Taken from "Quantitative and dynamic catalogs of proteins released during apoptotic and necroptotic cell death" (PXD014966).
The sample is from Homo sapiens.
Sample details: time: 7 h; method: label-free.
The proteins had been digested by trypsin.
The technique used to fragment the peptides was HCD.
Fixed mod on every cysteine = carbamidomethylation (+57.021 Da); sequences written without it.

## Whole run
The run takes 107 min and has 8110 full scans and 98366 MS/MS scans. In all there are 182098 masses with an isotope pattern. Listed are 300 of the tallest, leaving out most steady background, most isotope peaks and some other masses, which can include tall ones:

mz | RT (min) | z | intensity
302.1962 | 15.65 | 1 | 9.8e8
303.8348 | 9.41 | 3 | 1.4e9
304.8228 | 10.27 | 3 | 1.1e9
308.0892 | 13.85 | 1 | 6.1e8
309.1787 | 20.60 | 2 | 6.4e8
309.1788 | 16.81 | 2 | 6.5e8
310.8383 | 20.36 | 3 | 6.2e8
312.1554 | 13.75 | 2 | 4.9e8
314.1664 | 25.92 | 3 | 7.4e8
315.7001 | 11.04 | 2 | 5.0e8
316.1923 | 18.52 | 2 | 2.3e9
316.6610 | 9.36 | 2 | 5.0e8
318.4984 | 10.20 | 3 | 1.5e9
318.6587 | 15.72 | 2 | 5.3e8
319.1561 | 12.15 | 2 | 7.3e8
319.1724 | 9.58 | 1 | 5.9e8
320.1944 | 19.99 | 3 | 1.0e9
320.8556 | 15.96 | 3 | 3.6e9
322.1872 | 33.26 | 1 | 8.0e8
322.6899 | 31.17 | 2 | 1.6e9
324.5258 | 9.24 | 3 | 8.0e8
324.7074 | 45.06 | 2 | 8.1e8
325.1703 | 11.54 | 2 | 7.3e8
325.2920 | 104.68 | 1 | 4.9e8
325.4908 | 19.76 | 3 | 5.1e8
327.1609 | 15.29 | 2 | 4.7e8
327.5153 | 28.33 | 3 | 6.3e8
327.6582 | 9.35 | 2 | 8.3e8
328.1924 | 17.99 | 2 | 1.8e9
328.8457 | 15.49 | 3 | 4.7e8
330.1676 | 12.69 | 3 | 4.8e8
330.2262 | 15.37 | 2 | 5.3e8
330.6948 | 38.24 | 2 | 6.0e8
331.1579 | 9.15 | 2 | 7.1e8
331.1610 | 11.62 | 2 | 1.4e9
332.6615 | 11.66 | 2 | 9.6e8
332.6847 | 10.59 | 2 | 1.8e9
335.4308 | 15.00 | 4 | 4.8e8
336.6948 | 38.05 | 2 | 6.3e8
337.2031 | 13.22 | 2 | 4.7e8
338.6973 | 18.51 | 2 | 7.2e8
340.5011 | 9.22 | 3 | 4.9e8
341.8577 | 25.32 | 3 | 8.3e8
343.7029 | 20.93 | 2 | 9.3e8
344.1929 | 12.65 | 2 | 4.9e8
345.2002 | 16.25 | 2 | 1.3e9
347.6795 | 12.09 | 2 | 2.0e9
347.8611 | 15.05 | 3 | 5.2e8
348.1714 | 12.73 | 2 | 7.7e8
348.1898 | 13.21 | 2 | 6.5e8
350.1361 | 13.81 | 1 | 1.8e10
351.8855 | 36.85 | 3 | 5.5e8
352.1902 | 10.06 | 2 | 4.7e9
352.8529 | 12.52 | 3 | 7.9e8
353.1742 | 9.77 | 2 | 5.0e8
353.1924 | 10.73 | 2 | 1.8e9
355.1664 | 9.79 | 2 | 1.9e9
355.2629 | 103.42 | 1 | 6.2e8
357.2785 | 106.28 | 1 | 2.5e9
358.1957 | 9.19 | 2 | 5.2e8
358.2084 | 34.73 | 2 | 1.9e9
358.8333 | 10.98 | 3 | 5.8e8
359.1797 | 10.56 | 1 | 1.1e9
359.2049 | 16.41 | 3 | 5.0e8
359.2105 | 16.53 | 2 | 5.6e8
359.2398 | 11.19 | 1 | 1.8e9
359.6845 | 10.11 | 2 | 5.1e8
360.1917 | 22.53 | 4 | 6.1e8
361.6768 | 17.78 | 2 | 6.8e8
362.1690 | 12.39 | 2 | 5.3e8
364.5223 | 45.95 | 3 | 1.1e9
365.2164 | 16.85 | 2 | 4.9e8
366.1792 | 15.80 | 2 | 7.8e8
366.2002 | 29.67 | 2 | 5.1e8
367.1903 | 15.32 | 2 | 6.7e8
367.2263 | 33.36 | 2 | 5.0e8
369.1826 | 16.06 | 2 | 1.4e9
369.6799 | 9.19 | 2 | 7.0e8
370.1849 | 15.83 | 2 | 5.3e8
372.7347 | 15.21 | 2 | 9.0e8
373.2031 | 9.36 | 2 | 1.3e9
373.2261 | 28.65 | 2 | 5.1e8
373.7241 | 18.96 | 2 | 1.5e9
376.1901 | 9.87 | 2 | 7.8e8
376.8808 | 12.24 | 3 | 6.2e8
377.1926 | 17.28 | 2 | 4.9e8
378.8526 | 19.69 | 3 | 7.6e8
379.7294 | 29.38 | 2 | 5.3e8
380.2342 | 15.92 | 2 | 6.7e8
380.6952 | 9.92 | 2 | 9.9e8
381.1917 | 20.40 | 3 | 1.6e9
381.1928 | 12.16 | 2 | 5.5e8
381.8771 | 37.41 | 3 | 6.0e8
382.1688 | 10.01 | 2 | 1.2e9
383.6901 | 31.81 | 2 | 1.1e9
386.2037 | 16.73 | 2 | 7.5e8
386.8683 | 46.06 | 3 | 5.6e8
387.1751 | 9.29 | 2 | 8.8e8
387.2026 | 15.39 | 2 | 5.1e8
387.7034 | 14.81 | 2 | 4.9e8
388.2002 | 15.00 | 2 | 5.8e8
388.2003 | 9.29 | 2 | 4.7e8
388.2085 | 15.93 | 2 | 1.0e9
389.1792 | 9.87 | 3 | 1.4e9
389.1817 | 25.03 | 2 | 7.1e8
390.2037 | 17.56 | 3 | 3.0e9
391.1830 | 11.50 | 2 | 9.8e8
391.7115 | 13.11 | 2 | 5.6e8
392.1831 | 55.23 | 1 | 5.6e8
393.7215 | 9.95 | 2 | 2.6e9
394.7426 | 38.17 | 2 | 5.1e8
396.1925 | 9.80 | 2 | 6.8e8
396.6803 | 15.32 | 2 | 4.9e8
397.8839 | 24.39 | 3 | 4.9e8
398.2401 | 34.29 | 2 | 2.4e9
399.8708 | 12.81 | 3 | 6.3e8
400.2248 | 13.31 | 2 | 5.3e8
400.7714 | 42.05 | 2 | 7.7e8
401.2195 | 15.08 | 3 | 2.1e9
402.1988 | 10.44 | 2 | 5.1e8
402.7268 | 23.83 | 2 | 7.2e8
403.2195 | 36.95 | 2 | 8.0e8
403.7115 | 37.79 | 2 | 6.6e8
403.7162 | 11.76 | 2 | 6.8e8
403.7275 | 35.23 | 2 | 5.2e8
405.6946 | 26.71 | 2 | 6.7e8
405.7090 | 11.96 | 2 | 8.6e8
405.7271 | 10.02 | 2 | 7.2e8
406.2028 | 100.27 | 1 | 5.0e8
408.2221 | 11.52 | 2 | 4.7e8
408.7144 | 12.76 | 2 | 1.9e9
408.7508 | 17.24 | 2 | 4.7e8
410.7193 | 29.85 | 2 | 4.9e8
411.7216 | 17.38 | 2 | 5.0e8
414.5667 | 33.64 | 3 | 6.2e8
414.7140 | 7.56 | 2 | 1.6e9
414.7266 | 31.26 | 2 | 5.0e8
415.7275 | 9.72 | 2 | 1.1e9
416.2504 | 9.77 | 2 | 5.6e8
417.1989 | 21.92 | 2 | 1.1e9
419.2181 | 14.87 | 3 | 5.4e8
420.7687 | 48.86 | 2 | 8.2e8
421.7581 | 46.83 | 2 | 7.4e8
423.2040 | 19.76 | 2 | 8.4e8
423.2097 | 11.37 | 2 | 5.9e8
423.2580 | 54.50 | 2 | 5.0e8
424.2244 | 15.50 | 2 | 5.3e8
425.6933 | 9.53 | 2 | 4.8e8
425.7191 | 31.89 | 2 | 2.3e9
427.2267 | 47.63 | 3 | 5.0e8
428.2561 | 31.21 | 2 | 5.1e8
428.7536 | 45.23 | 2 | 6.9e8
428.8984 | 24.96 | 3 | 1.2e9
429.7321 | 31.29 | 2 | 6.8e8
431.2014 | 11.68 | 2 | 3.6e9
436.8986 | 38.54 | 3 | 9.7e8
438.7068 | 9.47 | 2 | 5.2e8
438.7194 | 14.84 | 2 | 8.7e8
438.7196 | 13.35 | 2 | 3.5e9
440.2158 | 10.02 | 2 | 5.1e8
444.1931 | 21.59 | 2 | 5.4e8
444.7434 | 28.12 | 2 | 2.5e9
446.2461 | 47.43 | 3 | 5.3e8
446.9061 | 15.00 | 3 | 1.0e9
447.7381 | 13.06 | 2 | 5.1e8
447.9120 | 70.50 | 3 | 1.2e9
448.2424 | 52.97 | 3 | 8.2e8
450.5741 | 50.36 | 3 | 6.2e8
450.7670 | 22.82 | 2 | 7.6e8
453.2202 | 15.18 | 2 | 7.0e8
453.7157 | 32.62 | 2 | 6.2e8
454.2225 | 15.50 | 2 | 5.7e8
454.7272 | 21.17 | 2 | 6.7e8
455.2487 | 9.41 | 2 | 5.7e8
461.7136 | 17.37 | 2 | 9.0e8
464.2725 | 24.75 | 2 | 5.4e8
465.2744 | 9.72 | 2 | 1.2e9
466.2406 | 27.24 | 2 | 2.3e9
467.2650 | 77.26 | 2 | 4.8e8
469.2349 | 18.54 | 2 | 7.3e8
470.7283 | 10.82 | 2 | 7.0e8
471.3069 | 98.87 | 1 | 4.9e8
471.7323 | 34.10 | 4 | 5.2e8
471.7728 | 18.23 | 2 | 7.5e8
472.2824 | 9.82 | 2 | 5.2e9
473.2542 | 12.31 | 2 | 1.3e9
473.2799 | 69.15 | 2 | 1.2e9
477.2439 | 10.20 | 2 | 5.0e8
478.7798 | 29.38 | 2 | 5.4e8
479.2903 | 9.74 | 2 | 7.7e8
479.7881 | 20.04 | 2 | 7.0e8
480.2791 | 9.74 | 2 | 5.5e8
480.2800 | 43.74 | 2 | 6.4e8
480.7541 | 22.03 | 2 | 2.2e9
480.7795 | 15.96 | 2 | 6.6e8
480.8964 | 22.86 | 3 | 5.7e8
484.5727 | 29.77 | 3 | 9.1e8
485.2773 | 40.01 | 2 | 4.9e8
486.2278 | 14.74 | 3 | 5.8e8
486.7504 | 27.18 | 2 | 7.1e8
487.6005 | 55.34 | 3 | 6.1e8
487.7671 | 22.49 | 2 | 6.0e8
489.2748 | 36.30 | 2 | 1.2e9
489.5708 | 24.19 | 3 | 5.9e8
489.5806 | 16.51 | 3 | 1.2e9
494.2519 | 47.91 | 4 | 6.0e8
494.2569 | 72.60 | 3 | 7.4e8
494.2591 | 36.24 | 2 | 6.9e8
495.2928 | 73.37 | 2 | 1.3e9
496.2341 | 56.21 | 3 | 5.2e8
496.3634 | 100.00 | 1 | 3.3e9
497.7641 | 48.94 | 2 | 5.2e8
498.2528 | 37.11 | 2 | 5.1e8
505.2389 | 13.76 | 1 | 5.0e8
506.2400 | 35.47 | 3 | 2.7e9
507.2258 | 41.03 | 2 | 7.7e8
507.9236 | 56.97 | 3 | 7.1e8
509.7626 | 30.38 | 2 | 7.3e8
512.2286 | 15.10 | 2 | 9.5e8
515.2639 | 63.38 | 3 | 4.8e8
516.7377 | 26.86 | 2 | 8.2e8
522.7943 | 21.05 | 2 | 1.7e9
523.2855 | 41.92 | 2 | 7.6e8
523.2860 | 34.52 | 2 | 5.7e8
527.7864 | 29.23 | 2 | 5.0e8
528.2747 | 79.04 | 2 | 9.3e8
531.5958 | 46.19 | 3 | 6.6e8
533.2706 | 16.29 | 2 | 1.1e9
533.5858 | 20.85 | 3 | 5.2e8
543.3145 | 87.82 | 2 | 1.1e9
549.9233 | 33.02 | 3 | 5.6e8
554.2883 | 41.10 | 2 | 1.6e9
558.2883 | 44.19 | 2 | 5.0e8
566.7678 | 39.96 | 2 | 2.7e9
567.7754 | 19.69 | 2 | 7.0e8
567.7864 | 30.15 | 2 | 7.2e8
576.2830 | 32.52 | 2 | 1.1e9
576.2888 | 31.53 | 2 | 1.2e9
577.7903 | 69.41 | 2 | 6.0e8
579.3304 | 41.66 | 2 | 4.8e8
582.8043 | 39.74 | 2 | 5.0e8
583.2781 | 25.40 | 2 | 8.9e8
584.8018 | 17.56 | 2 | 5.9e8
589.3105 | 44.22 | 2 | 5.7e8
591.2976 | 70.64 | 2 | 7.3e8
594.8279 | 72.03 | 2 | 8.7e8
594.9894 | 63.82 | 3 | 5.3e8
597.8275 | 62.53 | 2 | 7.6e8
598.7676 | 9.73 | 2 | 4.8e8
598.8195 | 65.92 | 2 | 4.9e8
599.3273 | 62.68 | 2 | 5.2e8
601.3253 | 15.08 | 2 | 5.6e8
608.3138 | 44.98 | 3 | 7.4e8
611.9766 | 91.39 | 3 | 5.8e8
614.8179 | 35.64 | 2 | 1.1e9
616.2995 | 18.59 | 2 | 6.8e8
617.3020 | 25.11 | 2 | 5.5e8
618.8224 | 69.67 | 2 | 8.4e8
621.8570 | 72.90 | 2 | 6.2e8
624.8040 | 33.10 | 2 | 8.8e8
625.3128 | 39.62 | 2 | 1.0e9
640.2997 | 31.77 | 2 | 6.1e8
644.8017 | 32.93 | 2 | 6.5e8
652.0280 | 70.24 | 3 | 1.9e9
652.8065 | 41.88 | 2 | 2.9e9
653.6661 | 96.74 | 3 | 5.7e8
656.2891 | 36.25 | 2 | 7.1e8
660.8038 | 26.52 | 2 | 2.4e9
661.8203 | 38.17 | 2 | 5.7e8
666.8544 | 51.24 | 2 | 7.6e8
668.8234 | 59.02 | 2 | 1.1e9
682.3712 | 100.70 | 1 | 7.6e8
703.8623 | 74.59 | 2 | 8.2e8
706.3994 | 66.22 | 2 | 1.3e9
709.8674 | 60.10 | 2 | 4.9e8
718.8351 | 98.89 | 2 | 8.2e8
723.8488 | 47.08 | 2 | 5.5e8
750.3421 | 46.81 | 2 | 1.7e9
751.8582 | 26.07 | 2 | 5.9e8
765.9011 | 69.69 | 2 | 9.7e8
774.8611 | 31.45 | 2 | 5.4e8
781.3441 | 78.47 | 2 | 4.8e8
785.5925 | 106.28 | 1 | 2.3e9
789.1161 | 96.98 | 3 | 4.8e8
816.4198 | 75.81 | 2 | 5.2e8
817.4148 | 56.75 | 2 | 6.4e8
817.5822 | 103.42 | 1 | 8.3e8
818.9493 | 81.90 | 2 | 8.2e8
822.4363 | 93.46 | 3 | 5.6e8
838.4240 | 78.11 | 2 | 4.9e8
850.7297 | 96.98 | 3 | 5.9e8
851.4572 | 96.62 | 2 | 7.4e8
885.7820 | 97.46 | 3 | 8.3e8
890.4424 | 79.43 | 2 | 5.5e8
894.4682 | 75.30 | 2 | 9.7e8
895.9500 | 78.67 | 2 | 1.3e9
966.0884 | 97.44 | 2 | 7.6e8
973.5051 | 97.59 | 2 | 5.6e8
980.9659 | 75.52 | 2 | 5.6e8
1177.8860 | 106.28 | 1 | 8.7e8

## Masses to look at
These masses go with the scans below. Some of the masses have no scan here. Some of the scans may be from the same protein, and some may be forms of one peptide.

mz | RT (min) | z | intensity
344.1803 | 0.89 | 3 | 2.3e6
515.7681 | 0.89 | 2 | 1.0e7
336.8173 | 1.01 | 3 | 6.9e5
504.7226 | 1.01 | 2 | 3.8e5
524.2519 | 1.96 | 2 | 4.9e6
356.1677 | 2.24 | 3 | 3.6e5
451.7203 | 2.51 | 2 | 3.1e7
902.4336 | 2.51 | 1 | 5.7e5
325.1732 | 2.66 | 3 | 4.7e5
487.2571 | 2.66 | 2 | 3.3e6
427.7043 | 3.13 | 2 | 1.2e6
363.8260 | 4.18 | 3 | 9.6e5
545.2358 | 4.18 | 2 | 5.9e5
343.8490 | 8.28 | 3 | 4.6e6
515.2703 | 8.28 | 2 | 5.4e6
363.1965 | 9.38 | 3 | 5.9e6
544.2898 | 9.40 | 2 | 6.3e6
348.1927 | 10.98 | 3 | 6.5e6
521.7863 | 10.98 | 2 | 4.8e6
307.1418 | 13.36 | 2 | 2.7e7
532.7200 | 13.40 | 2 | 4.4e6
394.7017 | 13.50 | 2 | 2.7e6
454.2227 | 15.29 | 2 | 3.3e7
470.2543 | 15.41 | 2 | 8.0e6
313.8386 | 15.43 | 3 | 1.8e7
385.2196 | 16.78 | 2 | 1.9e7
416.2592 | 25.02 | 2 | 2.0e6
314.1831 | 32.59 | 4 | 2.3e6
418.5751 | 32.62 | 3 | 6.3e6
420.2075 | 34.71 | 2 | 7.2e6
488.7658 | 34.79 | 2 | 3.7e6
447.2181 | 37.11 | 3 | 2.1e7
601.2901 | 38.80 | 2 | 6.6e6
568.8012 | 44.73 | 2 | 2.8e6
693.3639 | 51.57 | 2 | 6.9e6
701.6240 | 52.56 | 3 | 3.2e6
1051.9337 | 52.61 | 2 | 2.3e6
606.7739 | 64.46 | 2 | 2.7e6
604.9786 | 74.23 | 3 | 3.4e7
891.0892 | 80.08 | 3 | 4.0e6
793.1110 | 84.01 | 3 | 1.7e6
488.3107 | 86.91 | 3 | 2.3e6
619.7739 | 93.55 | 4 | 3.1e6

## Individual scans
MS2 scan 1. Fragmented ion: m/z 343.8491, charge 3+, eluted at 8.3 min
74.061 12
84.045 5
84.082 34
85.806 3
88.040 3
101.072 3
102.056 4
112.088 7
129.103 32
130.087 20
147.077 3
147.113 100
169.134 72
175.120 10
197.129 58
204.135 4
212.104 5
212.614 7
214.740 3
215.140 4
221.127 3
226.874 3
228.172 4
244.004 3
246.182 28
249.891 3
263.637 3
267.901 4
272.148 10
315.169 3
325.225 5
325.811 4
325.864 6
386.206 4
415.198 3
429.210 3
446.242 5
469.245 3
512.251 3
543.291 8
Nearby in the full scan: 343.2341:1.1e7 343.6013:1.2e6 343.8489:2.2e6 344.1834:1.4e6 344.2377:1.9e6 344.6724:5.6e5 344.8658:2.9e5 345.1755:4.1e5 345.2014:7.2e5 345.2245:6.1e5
Peak assignments:
y1: 147.113
y1^2+: 74.061
y2: 204.135
y4: 446.242
y5: 543.291
y5^2+: 272.148
b4: 386.206
y1-H2O: 129.103
y1-NH3: 130.087
y3-NH3: 315.169
y4-NH3: 429.210
y5-NH3^2+: 263.637
b5-H2O: 469.245
Imm-E-H2O: 84.045
Imm-K-NH3: 84.082
Imm-Q: 101.072
Imm-E: 102.056
Proposed peptide: KAEGTPNQGK
Estimated probability: 0.99
Runners-up: n/a

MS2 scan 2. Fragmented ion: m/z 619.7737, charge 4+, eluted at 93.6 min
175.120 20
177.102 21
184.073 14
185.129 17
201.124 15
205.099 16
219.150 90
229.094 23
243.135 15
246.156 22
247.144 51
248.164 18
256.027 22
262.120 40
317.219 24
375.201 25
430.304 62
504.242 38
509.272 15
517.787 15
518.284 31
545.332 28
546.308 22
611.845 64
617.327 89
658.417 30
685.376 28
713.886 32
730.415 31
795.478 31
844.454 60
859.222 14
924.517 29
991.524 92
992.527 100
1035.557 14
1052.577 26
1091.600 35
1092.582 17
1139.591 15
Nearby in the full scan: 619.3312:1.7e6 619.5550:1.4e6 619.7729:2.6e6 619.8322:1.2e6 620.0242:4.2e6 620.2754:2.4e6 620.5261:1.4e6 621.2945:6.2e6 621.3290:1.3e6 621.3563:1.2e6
Peak assignments: none
Proposed peptide: no peptide assigned
A peptide near this m/z would explain some peaks: VFFNILEEAR, 2+, precursor 619.33. Ions: y1 175.120, y2 246.156, b2 247.144, y3 375.201, y4 504.242, y5 617.327, y7 844.454, y8 991.524

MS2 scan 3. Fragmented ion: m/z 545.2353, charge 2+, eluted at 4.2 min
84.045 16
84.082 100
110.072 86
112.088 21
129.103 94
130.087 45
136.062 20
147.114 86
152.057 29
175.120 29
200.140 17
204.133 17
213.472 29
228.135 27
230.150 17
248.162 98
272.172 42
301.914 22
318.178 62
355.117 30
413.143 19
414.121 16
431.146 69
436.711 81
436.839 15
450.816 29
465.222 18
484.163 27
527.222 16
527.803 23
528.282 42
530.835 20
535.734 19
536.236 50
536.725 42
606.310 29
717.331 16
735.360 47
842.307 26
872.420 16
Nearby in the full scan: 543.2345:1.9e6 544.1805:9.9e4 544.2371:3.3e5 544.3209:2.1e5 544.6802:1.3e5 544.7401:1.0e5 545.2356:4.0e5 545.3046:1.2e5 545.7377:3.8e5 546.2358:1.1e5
Peak assignments:
y1: 147.114
y2: 248.162
y5: 606.310
y6: 735.360
y7: 872.420
y7^2+: 436.711
y8^2+: 465.222
b3: 355.117
b4: 484.163
b7: 842.307
y1-H2O: 129.103
y1-NH3: 130.087
y2-H2O: 230.150
b7-NH3^2+: 413.143
prec-H2O^2+: 536.236
prec-NH3^2+: 536.725
Imm-E-H2O: 84.045
Imm-K-NH3: 84.082
Imm-H: 110.072
Proposed peptide: CGHETQETK
Estimated probability: 0.99
Runners-up: n/a

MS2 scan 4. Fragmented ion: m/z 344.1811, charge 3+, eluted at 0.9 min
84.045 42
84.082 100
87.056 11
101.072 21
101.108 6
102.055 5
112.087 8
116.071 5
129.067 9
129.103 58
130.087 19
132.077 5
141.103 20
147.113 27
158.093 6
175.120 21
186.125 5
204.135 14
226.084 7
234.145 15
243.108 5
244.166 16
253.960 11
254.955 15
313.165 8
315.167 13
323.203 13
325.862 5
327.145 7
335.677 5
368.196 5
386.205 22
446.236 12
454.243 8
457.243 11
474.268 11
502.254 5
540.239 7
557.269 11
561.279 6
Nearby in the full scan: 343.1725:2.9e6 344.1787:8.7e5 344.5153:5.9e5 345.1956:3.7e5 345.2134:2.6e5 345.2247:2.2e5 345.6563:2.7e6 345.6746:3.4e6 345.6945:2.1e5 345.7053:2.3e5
Peak assignments:
y1: 147.113
y2: 204.135
y4: 446.236
b4: 386.205
b5: 457.243
y1-H2O: 129.103
y1-NH3: 130.087
y2-H2O: 186.125
y3-NH3: 315.167
y5-NH3: 557.269
b4-H2O: 368.196
a1: 101.108
Imm-E-H2O: 84.045
Imm-K-NH3: 84.082
Imm-N: 87.056
Imm-Q: 101.072
Imm-E: 102.055
Proposed peptide: KAEGAQNQGK
Estimated probability: 0.99
Runners-up: n/a

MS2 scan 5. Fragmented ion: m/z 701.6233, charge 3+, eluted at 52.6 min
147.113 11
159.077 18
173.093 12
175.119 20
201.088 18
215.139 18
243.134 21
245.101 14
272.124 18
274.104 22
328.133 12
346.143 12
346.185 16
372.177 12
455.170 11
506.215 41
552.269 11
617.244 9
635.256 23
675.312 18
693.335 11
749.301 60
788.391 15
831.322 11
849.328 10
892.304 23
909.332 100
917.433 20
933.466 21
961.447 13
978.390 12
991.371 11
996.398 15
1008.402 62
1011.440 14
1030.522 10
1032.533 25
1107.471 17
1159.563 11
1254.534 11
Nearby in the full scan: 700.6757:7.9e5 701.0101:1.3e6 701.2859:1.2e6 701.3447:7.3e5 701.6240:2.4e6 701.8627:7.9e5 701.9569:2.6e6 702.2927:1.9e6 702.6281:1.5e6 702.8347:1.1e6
Peak assignments:
y1: 175.119
y3: 346.185
y4: 506.215
y5: 635.256
y6: 749.301
y7: 909.332
y7^2+: 455.170
y8: 1008.402
y9: 1107.471
y10: 1254.534
b2: 159.077
b3: 274.104
b8: 849.328
b9: 996.398
y4-NH3^2+: 245.101
y5-H2O: 617.244
y7-NH3: 892.304
y8-NH3: 991.371
b8-H2O: 831.322
b9-H2O: 978.390
internal PM[+15.9949]T-H2O: 328.133
internal PM[+15.9949]T: 346.143
Proposed peptide: SADEPM[+15.9949]TTFVVCNECGNR
Estimated probability: 0.90
Runners-up: SSDEPMTTFVVCNECGNR (prob. 0.10)
Different peptides fit this precursor.

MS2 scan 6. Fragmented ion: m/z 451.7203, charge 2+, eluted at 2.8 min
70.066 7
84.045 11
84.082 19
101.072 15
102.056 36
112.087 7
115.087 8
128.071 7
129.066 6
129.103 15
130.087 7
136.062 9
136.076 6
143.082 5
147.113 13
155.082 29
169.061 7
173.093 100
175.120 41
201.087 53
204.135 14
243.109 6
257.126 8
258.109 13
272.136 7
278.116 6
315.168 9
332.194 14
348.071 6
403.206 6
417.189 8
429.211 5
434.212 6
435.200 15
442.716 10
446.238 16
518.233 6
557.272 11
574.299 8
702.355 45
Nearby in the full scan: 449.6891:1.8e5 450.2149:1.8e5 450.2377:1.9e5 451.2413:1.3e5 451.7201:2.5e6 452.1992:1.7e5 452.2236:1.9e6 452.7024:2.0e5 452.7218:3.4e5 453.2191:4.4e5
Compared with scan 4, the neutral mass is about 128.10 Da lighter. Recurring here: that scan's y1, y2 and y4. Moved by the same mass: scan 4's b4 to 258.109 (b3 here).
Peak assignments:
y1: 147.113
y2: 204.135
y3: 332.194
y4: 446.238
y5: 574.299
y7: 702.355
b2: 201.087
b3: 258.109
y1-H2O: 129.103
y1-NH3: 130.087
y3-NH3: 315.168
y4-NH3: 429.211
y5-NH3: 557.272
a2: 173.093
prec-H2O^2+: 442.716
internal GA: 129.066
internal QN: 243.109
internal GAQ: 257.126
Imm-E-H2O: 84.045
Imm-K-NH3: 84.082
Imm-Q: 101.072
Imm-E: 102.056
Proposed peptide: AEGAQNQGK
Estimated probability: 0.99
Runners-up: n/a

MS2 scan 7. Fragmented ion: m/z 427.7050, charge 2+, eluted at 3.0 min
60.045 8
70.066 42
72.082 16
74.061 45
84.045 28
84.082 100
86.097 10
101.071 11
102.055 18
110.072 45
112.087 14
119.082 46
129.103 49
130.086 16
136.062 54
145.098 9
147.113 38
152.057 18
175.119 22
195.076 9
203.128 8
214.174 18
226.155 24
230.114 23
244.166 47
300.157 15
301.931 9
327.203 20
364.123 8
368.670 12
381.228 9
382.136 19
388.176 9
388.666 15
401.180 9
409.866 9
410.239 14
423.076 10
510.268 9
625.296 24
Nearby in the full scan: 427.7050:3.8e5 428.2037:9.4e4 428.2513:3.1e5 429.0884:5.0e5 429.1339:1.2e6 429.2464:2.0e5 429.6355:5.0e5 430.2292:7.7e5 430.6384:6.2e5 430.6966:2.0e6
Peak assignments:
y1: 147.113
y2: 244.166
y3: 381.228
y4: 510.268
y5: 625.296
b2: 230.114
y1-H2O: 129.103
y1-NH3: 130.086
y2-H2O: 226.155
y6-NH3^2+: 368.670
a1: 74.061
internal DEH: 382.136
Imm-P: 70.066
Imm-E-H2O: 84.045
Imm-K-NH3: 84.082
Imm-Q: 101.071
Imm-E: 102.055
Imm-H: 110.072
Proposed peptide: TQDEHPK
Estimated probability: 0.99
Runners-up: n/a

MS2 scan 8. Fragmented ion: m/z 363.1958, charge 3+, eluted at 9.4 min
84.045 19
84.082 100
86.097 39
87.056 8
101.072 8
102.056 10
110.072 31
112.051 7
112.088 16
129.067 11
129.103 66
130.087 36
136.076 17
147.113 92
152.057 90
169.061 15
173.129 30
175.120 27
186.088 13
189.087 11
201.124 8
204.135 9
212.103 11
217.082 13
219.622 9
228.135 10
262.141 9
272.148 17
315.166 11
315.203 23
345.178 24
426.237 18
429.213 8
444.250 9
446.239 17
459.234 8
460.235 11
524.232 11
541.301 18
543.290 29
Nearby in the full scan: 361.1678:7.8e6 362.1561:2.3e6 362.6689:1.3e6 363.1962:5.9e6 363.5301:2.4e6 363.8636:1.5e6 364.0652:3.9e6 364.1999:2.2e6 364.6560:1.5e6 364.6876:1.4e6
Peak assignments:
y1: 147.113
y2: 204.135
y4: 446.239
y5: 543.290
y5^2+: 272.148
b4: 444.250
y1-H2O: 129.103
y1-NH3: 130.087
y3-NH3: 315.166
y4-NH3: 429.213
b4-H2O: 426.237
a3: 315.203
Imm-Q-NH3: 84.045
Imm-K-NH3: 84.082
Imm-N: 87.056
Imm-Q: 101.072
Proposed peptide: KVDTTPNQGK
Estimated probability: 0.99
Runners-up: n/a

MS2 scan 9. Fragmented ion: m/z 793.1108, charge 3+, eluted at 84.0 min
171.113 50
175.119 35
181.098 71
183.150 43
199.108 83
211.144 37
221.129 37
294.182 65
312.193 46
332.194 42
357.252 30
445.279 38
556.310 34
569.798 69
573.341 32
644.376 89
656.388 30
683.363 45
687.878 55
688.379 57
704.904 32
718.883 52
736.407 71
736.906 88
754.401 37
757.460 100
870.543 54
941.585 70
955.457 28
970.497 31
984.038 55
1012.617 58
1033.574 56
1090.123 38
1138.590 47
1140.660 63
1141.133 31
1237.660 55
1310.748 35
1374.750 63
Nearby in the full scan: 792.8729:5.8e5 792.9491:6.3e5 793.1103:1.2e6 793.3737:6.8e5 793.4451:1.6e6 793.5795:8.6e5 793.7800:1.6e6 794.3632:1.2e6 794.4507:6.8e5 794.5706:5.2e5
Peak assignments:
y3: 332.194
y4: 445.279
y5: 573.341
y6: 644.376
y7: 757.460
y8: 870.543
y9: 941.585
y10: 1012.617
y19^2+: 984.038
y20^2+: 1033.574
y21^2+: 1090.123
b2: 199.108
b3: 312.193
b9: 970.497
b11: 1138.590
b11^2+: 569.798
b12: 1237.660
b13^2+: 683.363
b14^2+: 718.883
b15^2+: 754.401
y5-NH3: 556.310
b2-H2O: 181.098
b3-H2O: 294.182
a2: 171.113
Proposed peptide: PTIVSNSRDPAVQAAILAQLNAK
Estimated probability: 0.99
Runners-up: n/a

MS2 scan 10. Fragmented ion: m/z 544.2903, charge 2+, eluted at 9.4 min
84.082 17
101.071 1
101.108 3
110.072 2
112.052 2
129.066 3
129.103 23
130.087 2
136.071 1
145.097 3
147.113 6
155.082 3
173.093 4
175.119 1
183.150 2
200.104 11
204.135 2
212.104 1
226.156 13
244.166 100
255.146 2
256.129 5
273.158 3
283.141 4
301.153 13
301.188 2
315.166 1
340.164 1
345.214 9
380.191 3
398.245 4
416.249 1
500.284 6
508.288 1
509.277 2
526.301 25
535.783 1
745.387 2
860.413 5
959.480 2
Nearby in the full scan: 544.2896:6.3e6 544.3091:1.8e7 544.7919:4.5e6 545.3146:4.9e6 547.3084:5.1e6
Peak assignments:
y1: 147.113
y2: 204.135
y7: 745.387
y8: 860.413
y9: 959.480
y1-H2O: 129.103
y1-NH3: 130.087
y3-NH3: 315.166
a1: 101.108
prec-NH3^2+: 535.783
Imm-K-NH3: 84.082
Imm-Q: 101.071
Proposed peptide: KVDTTPNQGK
Estimated probability: 0.90
Runners-up: n/a

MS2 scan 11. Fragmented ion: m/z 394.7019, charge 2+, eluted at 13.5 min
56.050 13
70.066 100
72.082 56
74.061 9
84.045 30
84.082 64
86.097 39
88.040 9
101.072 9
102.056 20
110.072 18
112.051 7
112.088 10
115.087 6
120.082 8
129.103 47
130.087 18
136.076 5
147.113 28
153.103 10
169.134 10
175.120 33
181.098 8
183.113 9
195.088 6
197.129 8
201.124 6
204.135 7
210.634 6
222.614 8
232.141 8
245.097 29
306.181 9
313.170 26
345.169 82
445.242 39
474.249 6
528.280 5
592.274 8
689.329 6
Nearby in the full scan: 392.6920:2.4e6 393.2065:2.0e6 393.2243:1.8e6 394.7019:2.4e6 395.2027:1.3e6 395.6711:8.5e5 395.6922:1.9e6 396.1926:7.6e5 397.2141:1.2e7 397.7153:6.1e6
Peak assignments:
y1: 147.113
y4: 445.242
y5: 592.274
y6: 689.329
y6^2+: 345.169
b2: 197.129
y1-H2O: 129.103
y1-NH3: 130.087
y5-CH4SO: 528.280
y6-CH4SO^2+: 313.170
a2: 169.134
internal PM[+15.9949]: 245.097
Imm-P: 70.066
Imm-V: 72.082
Imm-K-NH3: 84.082
Proposed peptide: VPM[+15.9949]PSNK
Estimated probability: 0.98
Runners-up: n/a

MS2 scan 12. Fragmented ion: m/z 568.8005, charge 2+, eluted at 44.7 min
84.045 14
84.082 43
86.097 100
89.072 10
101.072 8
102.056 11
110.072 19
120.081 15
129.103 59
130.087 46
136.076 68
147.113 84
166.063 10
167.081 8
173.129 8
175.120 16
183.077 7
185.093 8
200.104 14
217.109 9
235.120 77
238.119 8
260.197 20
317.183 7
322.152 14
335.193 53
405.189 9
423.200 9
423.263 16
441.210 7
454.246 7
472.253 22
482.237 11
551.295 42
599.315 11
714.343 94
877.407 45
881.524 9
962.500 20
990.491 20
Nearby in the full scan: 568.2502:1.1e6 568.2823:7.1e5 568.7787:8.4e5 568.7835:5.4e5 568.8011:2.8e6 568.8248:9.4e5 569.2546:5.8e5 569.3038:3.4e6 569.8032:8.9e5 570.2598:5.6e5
Peak assignments:
y1: 147.113
y2: 260.197
y3: 423.263
b5: 599.315
b6: 714.343
b7: 877.407
b8: 990.491
y1-H2O: 129.103
y1-NH3: 130.087
y8-NH3^2+: 482.237
a8: 962.500
Imm-E-H2O: 84.045
Imm-K-NH3: 84.082
Imm-L/I: 86.097
Imm-E: 102.056
Imm-Y: 136.076
Proposed peptide: RLEAEDYLK
Estimated probability: 0.98
Runners-up: n/a

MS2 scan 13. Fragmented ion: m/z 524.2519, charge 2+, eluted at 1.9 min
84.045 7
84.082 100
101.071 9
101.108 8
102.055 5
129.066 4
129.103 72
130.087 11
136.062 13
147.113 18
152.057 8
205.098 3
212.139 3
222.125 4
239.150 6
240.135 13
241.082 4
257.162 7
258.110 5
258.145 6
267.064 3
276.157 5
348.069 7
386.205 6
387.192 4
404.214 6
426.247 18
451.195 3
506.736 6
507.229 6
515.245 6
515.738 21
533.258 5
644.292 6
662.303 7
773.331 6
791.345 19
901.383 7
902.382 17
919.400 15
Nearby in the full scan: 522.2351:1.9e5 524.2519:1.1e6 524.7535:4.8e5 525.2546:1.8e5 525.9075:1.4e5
Peak assignments:
y1: 147.113
y2: 276.157
y3: 404.214
y4: 533.258
y5: 662.303
y6: 791.345
y7: 919.400
b2: 257.162
b3: 386.205
b4: 515.245
b5: 644.292
b7: 901.383
b7^2+: 451.195
y1-H2O: 129.103
y1-NH3: 130.087
y2-H2O: 258.145
y3-NH3: 387.192
y6-H2O: 773.331
y7-NH3: 902.382
b2-H2O: 239.150
b2-NH3: 240.135
a1: 101.108
prec-NH3^2+: 515.738
internal QE: 258.110
Imm-E-H2O: 84.045
Imm-K-NH3: 84.082
Imm-Q: 101.071
Imm-E: 102.055
Proposed peptide: KQEEEQEK
Estimated probability: 0.99
Runners-up: n/a

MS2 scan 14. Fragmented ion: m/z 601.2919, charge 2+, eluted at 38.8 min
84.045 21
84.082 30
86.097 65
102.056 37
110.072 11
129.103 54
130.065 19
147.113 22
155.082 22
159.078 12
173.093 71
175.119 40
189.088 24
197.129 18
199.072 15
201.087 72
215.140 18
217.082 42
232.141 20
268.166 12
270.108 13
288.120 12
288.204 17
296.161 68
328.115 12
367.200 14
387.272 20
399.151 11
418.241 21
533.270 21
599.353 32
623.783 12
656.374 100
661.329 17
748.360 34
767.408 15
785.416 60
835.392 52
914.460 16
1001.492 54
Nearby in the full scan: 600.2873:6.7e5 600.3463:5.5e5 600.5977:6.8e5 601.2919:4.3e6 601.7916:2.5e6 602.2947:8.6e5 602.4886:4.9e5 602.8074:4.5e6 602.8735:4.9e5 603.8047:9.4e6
Peak assignments:
y1: 175.119
y2: 288.204
y3: 387.272
y5: 599.353
y6: 656.374
y7: 785.416
y8: 914.460
y9: 1001.492
b2: 201.087
b3: 288.120
y7-H2O: 767.408
b3-H2O: 270.108
b4-H2O: 399.151
a2: 173.093
internal GP: 155.082
internal ES-CO: 189.088
internal ES-H2O: 199.072
internal ES: 217.082
Imm-E-H2O: 84.045
Imm-L/I: 86.097
Imm-E: 102.056
Proposed peptide: AESEEGPDVLR
Estimated probability: 0.90
Runners-up: n/a

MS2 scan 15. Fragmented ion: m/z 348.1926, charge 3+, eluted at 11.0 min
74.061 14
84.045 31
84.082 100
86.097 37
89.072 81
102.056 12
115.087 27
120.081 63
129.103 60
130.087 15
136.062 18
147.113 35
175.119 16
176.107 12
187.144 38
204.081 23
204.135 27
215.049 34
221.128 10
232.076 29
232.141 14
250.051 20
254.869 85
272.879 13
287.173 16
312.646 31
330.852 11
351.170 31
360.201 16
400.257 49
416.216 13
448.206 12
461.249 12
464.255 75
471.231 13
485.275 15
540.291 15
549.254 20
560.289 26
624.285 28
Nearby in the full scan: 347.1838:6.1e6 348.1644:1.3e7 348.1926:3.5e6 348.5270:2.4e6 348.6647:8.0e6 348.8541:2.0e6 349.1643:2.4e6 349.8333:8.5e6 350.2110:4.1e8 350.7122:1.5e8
Peak assignments:
y1: 175.119
y2: 232.141
y3: 360.201
y4: 461.249
b5: 485.275
y5-H2O: 540.291
Imm-T: 74.061
Imm-E-H2O: 84.045
Imm-K-NH3: 84.082
Imm-E: 102.056
Proposed peptide: KVEGAPTQGR
Estimated probability: 0.90
Runners-up: n/a

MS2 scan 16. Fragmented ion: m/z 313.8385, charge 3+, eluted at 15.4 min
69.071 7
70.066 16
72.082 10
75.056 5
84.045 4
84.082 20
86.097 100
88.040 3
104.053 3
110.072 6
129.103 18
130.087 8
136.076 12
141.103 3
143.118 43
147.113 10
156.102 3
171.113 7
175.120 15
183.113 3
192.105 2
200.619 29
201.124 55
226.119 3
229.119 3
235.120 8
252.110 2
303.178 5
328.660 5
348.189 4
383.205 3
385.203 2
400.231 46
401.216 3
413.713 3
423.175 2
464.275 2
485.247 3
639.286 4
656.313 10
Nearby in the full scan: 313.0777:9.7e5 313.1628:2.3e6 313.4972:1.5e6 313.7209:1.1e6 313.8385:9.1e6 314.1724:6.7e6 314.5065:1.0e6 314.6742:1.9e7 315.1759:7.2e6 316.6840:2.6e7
Peak assignments:
y1: 147.113
y3: 348.189
y4: 485.247
y6: 656.313
y6^2+: 328.660
y7^2+: 385.203
y8^2+: 413.713
b2: 171.113
y1-H2O: 129.103
y1-NH3: 130.087
y6-NH3: 639.286
a2: 143.118
internal NH: 252.110
internal GNHN: 423.175
Imm-K-NH3: 84.082
Imm-L/I: 86.097
Imm-H: 110.072
Proposed peptide: IGIGNHNSK
Estimated probability: 0.95
Runners-up: n/a

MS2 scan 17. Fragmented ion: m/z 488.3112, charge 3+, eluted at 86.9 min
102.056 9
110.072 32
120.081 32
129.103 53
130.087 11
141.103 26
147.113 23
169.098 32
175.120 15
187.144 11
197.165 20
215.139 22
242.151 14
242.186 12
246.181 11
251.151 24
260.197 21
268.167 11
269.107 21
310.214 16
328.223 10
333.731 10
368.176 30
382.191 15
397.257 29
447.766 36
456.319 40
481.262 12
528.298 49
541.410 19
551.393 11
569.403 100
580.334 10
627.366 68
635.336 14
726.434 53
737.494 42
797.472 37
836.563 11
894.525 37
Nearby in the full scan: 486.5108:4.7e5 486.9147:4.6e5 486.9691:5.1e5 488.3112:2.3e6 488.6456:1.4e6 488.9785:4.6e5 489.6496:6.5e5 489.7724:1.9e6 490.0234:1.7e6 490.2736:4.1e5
Peak assignments:
y1: 147.113
y2: 260.197
y3: 397.257
y4: 528.298
y5: 627.366
y6: 726.434
y7: 797.472
y8: 894.525
y8^2+: 447.766
b2: 242.186
b4: 456.319
b5: 569.403
b6^2+: 333.731
b7: 737.494
b8: 836.563
y1-H2O: 129.103
y1-NH3: 130.087
b5-H2O: 551.393
a5: 541.410
internal PA-CO: 141.103
internal PA: 169.098
internal LT-CO: 187.144
internal LT: 215.139
internal HL: 251.151
internal PAV: 268.167
internal MH: 269.107
internal LTL-H2O: 310.214
internal LTL: 328.223
internal VMH: 368.176
internal MHL: 382.191
internal VMHL: 481.262
internal PAVVMH: 635.336
Imm-H: 110.072
Proposed peptide: KLTLLPAVVMHLK
Estimated probability: 0.99
Runners-up: n/a

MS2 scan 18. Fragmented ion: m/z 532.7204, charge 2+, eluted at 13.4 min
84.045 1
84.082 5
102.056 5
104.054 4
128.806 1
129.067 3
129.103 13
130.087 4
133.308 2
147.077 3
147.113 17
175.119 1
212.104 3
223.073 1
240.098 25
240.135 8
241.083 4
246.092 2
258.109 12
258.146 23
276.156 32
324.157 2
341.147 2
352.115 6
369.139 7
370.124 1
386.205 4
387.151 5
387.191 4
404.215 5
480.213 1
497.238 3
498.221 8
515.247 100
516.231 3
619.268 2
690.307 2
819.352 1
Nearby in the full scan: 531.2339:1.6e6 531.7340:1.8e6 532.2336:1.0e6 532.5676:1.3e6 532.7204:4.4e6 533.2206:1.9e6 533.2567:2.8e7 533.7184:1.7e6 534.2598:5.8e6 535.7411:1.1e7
Peak assignments:
y1: 175.119
y5: 690.307
y6: 819.352
b3: 246.092
Imm-E-H2O: 84.045
Imm-E: 102.056
Imm-M: 104.054
Proposed peptide: MGGEQEEER
Estimated probability: 0.30
Runners-up: MNEAAEEDR (prob. 0.30); other (prob. 0.40)
Different peptides fit this precursor.

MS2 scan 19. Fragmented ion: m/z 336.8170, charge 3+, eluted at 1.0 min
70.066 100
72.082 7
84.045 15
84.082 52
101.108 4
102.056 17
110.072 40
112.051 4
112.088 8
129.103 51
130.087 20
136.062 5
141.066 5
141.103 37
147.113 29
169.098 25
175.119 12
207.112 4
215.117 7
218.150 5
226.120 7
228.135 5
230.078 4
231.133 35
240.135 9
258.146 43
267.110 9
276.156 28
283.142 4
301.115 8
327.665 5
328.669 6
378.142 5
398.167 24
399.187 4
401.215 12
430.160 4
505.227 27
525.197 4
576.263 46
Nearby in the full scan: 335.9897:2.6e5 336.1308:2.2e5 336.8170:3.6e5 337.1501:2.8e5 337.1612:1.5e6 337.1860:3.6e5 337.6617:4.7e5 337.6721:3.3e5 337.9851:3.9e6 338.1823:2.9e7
Peak assignments:
y1: 147.113
y2: 276.156
y3^2+: 207.112
b2: 267.110
b4: 525.197
y1-H2O: 129.103
y1-NH3: 130.087
y2-H2O: 258.146
b3-H2O: 378.142
Imm-E-H2O: 84.045
Imm-K-NH3: 84.082
Imm-K: 101.108
Imm-E: 102.056
Imm-H: 110.072
Proposed peptide: HEEEAHEK
Estimated probability: 0.99
Runners-up: n/a

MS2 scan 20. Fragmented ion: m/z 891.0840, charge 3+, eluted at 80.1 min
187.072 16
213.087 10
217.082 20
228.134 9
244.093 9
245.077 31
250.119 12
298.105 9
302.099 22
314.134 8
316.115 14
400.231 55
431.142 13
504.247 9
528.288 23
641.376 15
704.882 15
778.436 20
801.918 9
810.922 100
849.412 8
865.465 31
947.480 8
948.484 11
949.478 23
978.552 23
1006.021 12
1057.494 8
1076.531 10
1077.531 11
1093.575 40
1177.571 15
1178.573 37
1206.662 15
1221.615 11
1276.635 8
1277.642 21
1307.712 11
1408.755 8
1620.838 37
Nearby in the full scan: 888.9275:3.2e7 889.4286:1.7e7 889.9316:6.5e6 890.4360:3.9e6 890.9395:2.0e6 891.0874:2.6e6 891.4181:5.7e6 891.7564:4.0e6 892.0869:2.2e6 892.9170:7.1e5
Peak assignments:
y3: 400.231
y4: 528.288
y5: 641.376
y6: 778.436
y7: 865.465
y8: 978.552
y9: 1093.575
y10: 1206.662
y11: 1307.712
y12: 1408.755
y12^2+: 704.882
y14: 1620.838
y14^2+: 810.922
y16^2+: 949.478
y17^2+: 1006.021
b2: 245.077
b3: 302.099
b4: 431.142
y14-H2O^2+: 801.918
a2: 217.082
internal EG: 187.072
internal PD: 213.087
internal LN: 228.134
internal EGE-H2O: 298.105
internal PDT: 314.134
internal EGE: 316.115
Proposed peptide: DEGEETLNYPDTTIDLSHLQPQR
Estimated probability: 0.99
Runners-up: n/a
Looks chimeric with: GADFLVTEVENGGSLGSK, 2+, precursor 890.44. Ions: b3 244.093, b5 504.247, y10 947.480, y11 1076.531, y12 1177.571, y13 1276.635

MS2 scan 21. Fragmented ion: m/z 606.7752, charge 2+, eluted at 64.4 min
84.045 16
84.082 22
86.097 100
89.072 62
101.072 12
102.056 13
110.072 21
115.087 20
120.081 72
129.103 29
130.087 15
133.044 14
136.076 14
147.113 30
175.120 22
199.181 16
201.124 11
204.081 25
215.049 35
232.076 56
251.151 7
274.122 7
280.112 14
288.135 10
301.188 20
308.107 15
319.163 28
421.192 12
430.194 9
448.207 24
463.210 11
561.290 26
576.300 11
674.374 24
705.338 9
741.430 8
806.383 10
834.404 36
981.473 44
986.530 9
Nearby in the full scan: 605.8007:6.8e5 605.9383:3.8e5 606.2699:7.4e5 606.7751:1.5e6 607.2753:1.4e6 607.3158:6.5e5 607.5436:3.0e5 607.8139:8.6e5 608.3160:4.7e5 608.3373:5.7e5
Peak assignments:
y1: 147.113
y3: 319.163
y4: 448.207
y5: 561.290
y6: 674.374
y7: 834.404
y8: 981.473
b2: 232.076
y1-H2O: 129.103
y1-NH3: 130.087
y4-H2O: 430.194
a2: 204.081
internal CL: 274.122
internal CF-CO: 280.112
internal CF: 308.107
internal FCL: 421.192
Imm-E-H2O: 84.045
Imm-K-NH3: 84.082
Imm-L/I: 86.097
Imm-E: 102.056
Imm-F: 120.081
Imm-C(cam): 133.044
Proposed peptide: ACFCLLEGDK
Estimated probability: 0.99
Runners-up: n/a

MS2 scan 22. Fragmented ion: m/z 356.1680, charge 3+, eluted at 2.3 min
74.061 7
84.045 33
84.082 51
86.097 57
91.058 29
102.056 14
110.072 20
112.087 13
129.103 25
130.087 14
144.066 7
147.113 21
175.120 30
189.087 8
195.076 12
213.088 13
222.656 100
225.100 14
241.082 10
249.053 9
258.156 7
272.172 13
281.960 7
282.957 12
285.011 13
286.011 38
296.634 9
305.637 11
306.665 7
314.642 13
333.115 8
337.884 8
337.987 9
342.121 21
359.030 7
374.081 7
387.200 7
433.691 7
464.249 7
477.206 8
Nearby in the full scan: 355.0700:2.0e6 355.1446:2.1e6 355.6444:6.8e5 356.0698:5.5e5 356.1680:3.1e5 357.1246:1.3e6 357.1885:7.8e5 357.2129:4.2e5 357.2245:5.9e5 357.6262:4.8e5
Peak assignments:
y1: 147.113
y1^2+: 74.061
y7^2+: 433.691
y8^2+: 477.206
y1-H2O: 129.103
y1-NH3: 130.087
Imm-Q-NH3: 84.045
Imm-K-NH3: 84.082
Imm-L/I: 86.097
Imm-H: 110.072
Proposed peptide: ISHQDHSDK
Estimated probability: 0.90
Runners-up: n/a

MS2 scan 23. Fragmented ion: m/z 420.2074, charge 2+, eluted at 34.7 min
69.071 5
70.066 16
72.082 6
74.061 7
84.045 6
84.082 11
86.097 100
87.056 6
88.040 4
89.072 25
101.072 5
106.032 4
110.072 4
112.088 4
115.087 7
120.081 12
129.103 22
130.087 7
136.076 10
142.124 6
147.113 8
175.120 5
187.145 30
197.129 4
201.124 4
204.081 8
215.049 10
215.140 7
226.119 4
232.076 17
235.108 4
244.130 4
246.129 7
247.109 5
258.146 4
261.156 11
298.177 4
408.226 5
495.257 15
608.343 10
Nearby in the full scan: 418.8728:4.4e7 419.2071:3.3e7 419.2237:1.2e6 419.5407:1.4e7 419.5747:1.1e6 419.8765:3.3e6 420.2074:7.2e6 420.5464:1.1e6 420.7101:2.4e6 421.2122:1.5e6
Peak assignments:
y1: 147.113
y2: 261.156
y3: 408.226
y4: 495.257
y5: 608.343
b2: 232.076
y1-H2O: 129.103
y1-NH3: 130.087
y2-NH3: 244.130
a2: 204.081
internal IS: 201.124
internal SF: 235.108
Imm-K-NH3: 84.082
Imm-L/I: 86.097
Imm-N: 87.056
Imm-F: 120.081
Proposed peptide: ACISFNK
Estimated probability: 0.99
Runners-up: n/a

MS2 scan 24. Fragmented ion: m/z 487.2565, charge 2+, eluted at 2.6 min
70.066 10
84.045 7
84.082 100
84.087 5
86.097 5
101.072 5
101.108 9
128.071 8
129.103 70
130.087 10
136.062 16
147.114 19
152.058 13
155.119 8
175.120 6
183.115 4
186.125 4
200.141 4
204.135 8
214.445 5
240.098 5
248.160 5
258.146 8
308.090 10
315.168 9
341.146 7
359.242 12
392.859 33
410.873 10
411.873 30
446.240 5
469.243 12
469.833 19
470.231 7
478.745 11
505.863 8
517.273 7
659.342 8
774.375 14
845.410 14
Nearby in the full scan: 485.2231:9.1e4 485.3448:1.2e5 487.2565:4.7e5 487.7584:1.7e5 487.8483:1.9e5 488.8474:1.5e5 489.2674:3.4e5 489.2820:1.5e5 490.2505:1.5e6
Peak assignments:
y1: 147.114
y2: 204.135
y4: 446.240
y5: 517.273
y7: 659.342
y8: 774.375
y9: 845.410
b2: 200.141
b3: 315.168
y1-H2O: 129.103
y1-NH3: 130.087
y2-H2O: 186.125
b2-NH3: 183.115
a1: 101.108
prec-NH3^2+: 478.745
Imm-Q-NH3: 84.045
Imm-K-NH3: 84.082
Imm-Q: 101.072
Proposed peptide: KADAAANQGK
Estimated probability: 0.99
Runners-up: n/a

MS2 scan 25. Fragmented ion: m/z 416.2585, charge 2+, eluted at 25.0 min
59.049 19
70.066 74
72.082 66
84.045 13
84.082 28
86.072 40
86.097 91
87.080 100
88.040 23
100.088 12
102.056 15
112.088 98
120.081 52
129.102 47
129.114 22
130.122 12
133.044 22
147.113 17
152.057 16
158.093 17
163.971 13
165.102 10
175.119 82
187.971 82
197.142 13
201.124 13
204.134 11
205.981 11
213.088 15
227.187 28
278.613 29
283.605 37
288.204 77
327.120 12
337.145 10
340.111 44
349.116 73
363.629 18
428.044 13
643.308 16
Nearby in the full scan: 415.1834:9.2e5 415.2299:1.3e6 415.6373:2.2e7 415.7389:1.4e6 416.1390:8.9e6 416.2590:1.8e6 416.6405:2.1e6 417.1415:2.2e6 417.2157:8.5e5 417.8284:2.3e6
Peak assignments: none
Proposed peptide: unknown

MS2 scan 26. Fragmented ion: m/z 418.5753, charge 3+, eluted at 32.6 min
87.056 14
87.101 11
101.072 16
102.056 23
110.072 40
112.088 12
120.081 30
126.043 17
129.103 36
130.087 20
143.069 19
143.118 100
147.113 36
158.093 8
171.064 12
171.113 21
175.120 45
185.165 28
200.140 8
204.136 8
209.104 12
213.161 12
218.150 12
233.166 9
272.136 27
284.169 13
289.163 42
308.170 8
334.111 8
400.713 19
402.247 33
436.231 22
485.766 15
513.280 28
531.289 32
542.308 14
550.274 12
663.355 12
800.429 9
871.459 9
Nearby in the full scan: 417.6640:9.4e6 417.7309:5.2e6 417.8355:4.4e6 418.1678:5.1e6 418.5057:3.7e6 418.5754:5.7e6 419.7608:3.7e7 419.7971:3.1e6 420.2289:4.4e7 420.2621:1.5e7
Peak assignments:
y1: 147.113
y2: 284.169
y4: 550.274
y5: 663.355
y6^2+: 400.713
y7: 871.459
y7^2+: 436.231
y8^2+: 485.766
y9^2+: 542.308
b2: 171.113
y1-H2O: 129.103
y1-NH3: 130.087
a2: 143.118
internal LV-CO: 185.165
internal AH: 209.104
internal LV: 213.161
internal VAH: 308.170
Imm-E: 102.056
Imm-H: 110.072
Proposed peptide: GLLVAHLHEHK
Estimated probability: 0.99
Runners-up: n/a

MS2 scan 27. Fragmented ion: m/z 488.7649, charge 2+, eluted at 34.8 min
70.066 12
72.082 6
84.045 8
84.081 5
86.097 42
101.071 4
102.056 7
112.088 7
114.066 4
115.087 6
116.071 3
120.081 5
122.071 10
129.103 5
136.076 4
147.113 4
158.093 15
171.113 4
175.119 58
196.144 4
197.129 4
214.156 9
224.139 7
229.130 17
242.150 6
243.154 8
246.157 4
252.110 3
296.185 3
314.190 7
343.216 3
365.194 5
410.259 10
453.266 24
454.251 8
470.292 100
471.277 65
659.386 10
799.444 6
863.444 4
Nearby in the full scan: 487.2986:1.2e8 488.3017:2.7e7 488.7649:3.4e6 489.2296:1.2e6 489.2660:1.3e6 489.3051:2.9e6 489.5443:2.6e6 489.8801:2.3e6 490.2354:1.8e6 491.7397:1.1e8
Peak assignments:
y1: 175.119
y6: 659.386
y8: 863.444
b2: 171.113
y1-NH3: 158.093
y8-CH4SO: 799.444
Imm-V: 72.082
Imm-L/I: 86.097
Imm-R-NH3: 112.088
Proposed peptide: IGM[+15.9949]SVNAIR
Estimated probability: 0.98
Runners-up: n/a

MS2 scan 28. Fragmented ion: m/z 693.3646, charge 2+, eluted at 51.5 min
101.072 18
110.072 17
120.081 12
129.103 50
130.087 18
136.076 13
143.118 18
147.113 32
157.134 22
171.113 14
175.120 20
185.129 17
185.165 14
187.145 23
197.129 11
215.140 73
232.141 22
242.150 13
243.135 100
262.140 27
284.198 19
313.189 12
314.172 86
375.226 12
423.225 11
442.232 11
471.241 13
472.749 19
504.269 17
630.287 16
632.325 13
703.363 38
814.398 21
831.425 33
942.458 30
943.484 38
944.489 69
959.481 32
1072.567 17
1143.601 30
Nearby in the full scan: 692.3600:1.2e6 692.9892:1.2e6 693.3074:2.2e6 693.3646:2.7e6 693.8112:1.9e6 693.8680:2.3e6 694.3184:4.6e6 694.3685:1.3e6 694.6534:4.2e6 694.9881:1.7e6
Peak assignments:
y1: 147.113
y2: 262.140
y3: 375.226
y4: 504.269
y5: 632.325
y6: 703.363
y7: 831.425
y8: 959.481
y9: 1072.567
y10: 1143.601
b2: 243.135
b3: 314.172
y1-H2O: 129.103
y1-NH3: 130.087
y7-NH3: 814.398
y8-NH3: 942.458
y8-H2O^2+: 471.241
a2: 215.140
internal AL-CO: 157.134
internal AL: 185.129
internal LQ: 242.150
internal ALQ: 313.189
internal EALQ: 442.232
Imm-Q: 101.072
Proposed peptide: LEALQQAQEIDK
Estimated probability: 0.99
Runners-up: n/a

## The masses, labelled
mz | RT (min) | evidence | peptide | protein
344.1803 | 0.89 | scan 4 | KAEGAQNQGK | RRBP1
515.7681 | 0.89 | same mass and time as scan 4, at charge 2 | KAEGAQNQGK | RRBP1
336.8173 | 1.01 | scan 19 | HEEEAHEK | CIT
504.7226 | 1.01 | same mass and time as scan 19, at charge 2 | HEEEAHEK | CIT
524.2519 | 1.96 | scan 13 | KQEEEQEK | RTF1
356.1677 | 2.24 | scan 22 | ISHQDHSDK | CIT
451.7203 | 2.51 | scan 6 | AEGAQNQGK | RRBP1
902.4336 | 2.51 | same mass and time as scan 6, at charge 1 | AEGAQNQGK | RRBP1
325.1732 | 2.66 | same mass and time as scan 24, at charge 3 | KADAAANQGK | RRBP1
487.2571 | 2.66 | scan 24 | KADAAANQGK | RRBP1
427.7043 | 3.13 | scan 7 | TQDEHPK | ASH2L
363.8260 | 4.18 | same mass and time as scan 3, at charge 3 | CGHETQETK | ZNF330
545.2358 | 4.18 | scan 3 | CGHETQETK | ZNF330
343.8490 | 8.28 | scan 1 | KAEGTPNQGK | RRBP1
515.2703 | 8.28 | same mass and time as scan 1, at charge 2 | KAEGTPNQGK | RRBP1
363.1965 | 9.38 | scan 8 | KVDTTPNQGK | RRBP1
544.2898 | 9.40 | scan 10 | KVDTTPNQGK | RRBP1
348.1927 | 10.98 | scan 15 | KVEGAPTQGR | RRBP1
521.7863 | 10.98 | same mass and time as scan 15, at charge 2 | KVEGAPTQGR | RRBP1
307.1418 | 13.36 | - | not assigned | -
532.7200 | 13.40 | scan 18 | MGGEQEEER (only a guess) | -
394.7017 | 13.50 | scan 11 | VPM[+15.9949]PSNK | IWS1
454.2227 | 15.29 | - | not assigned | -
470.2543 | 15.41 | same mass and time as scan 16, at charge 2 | IGIGNHNSK | RTF1
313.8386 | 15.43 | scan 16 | IGIGNHNSK | RTF1
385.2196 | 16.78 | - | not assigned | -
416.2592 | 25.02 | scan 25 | not assigned | -
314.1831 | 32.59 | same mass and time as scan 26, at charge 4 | GLLVAHLHEHK | PIK3R4
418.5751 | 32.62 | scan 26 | GLLVAHLHEHK | PIK3R4
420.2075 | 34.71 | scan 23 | ACISFNK | CTR9
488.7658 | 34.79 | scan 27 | IGM[+15.9949]SVNAIR | TCEA1
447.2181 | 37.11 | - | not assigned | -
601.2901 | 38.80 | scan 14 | AESEEGPDVLR | SEC23B
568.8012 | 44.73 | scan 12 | RLEAEDYLK | PIK3R4
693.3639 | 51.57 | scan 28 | LEALQQAQEIDK | NEMF
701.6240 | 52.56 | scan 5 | SADEPM[+15.9949]TTFVVCNECGNR | TCEA1
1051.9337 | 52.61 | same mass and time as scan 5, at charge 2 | SADEPM[+15.9949]TTFVVCNECGNR | TCEA1
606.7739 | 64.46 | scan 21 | ACFCLLEGDK | CTR9
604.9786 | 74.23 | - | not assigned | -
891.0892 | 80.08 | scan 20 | DEGEETLNYPDTTIDLSHLQPQR | NEMF
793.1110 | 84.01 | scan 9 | PTIVSNSRDPAVQAAILAQLNAK | RTF1
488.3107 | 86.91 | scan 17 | KLTLLPAVVMHLK | IWS1
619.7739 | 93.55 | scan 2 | not assigned | -

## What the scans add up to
- Scans 1, 4, 6, 8, 10, 15 and 24: 6 peptides of Ribosome-binding protein 1 (RRBP1, Q9P2E9). These scans cover residues 221-230, 261-290 and 589-598 of its 1410 residues.
- Scans 5 and 27: 2 peptides of Transcription elongation factor A protein 1 (TCEA1, P23193). These scans cover residues 46-54 and 280-297 of its 301 residues.
- Scans 9, 13 and 16: 3 peptides of RNA polymerase-associated protein RTF1 homolog (RTF1, Q92541). These scans cover residues 242-249, 389-397 and 601-623 of its 710 residues.
- Scans 11 and 17: 2 peptides of Protein IWS1 homolog (IWS1, Q96ST2). These scans cover residues 587-599 and 754-760 of its 819 residues.
- Scans 12 and 26: 2 peptides of Phosphoinositide 3-kinase regulatory subunit 4 (PIK3R4, Q99570). These scans cover residues 301-309 and 983-993 of its 1358 residues.
- Scans 19 and 22: 2 peptides of Citron Rho-interacting kinase (CIT, O14578). These scans cover residues 749-756 and 840-848 of its 2027 residues.
- Scans 20 and 28: 2 peptides of Ribosome quality control complex subunit NEMF (NEMF, O60524). These scans cover residues 334-345 and 769-791 of its 1076 residues.
- Scans 21 and 23: 2 peptides of RNA polymerase-associated protein CTR9 homolog (CTR9, Q6PD62). These scans cover residues 135-144 and 170-176 of its 1173 residues.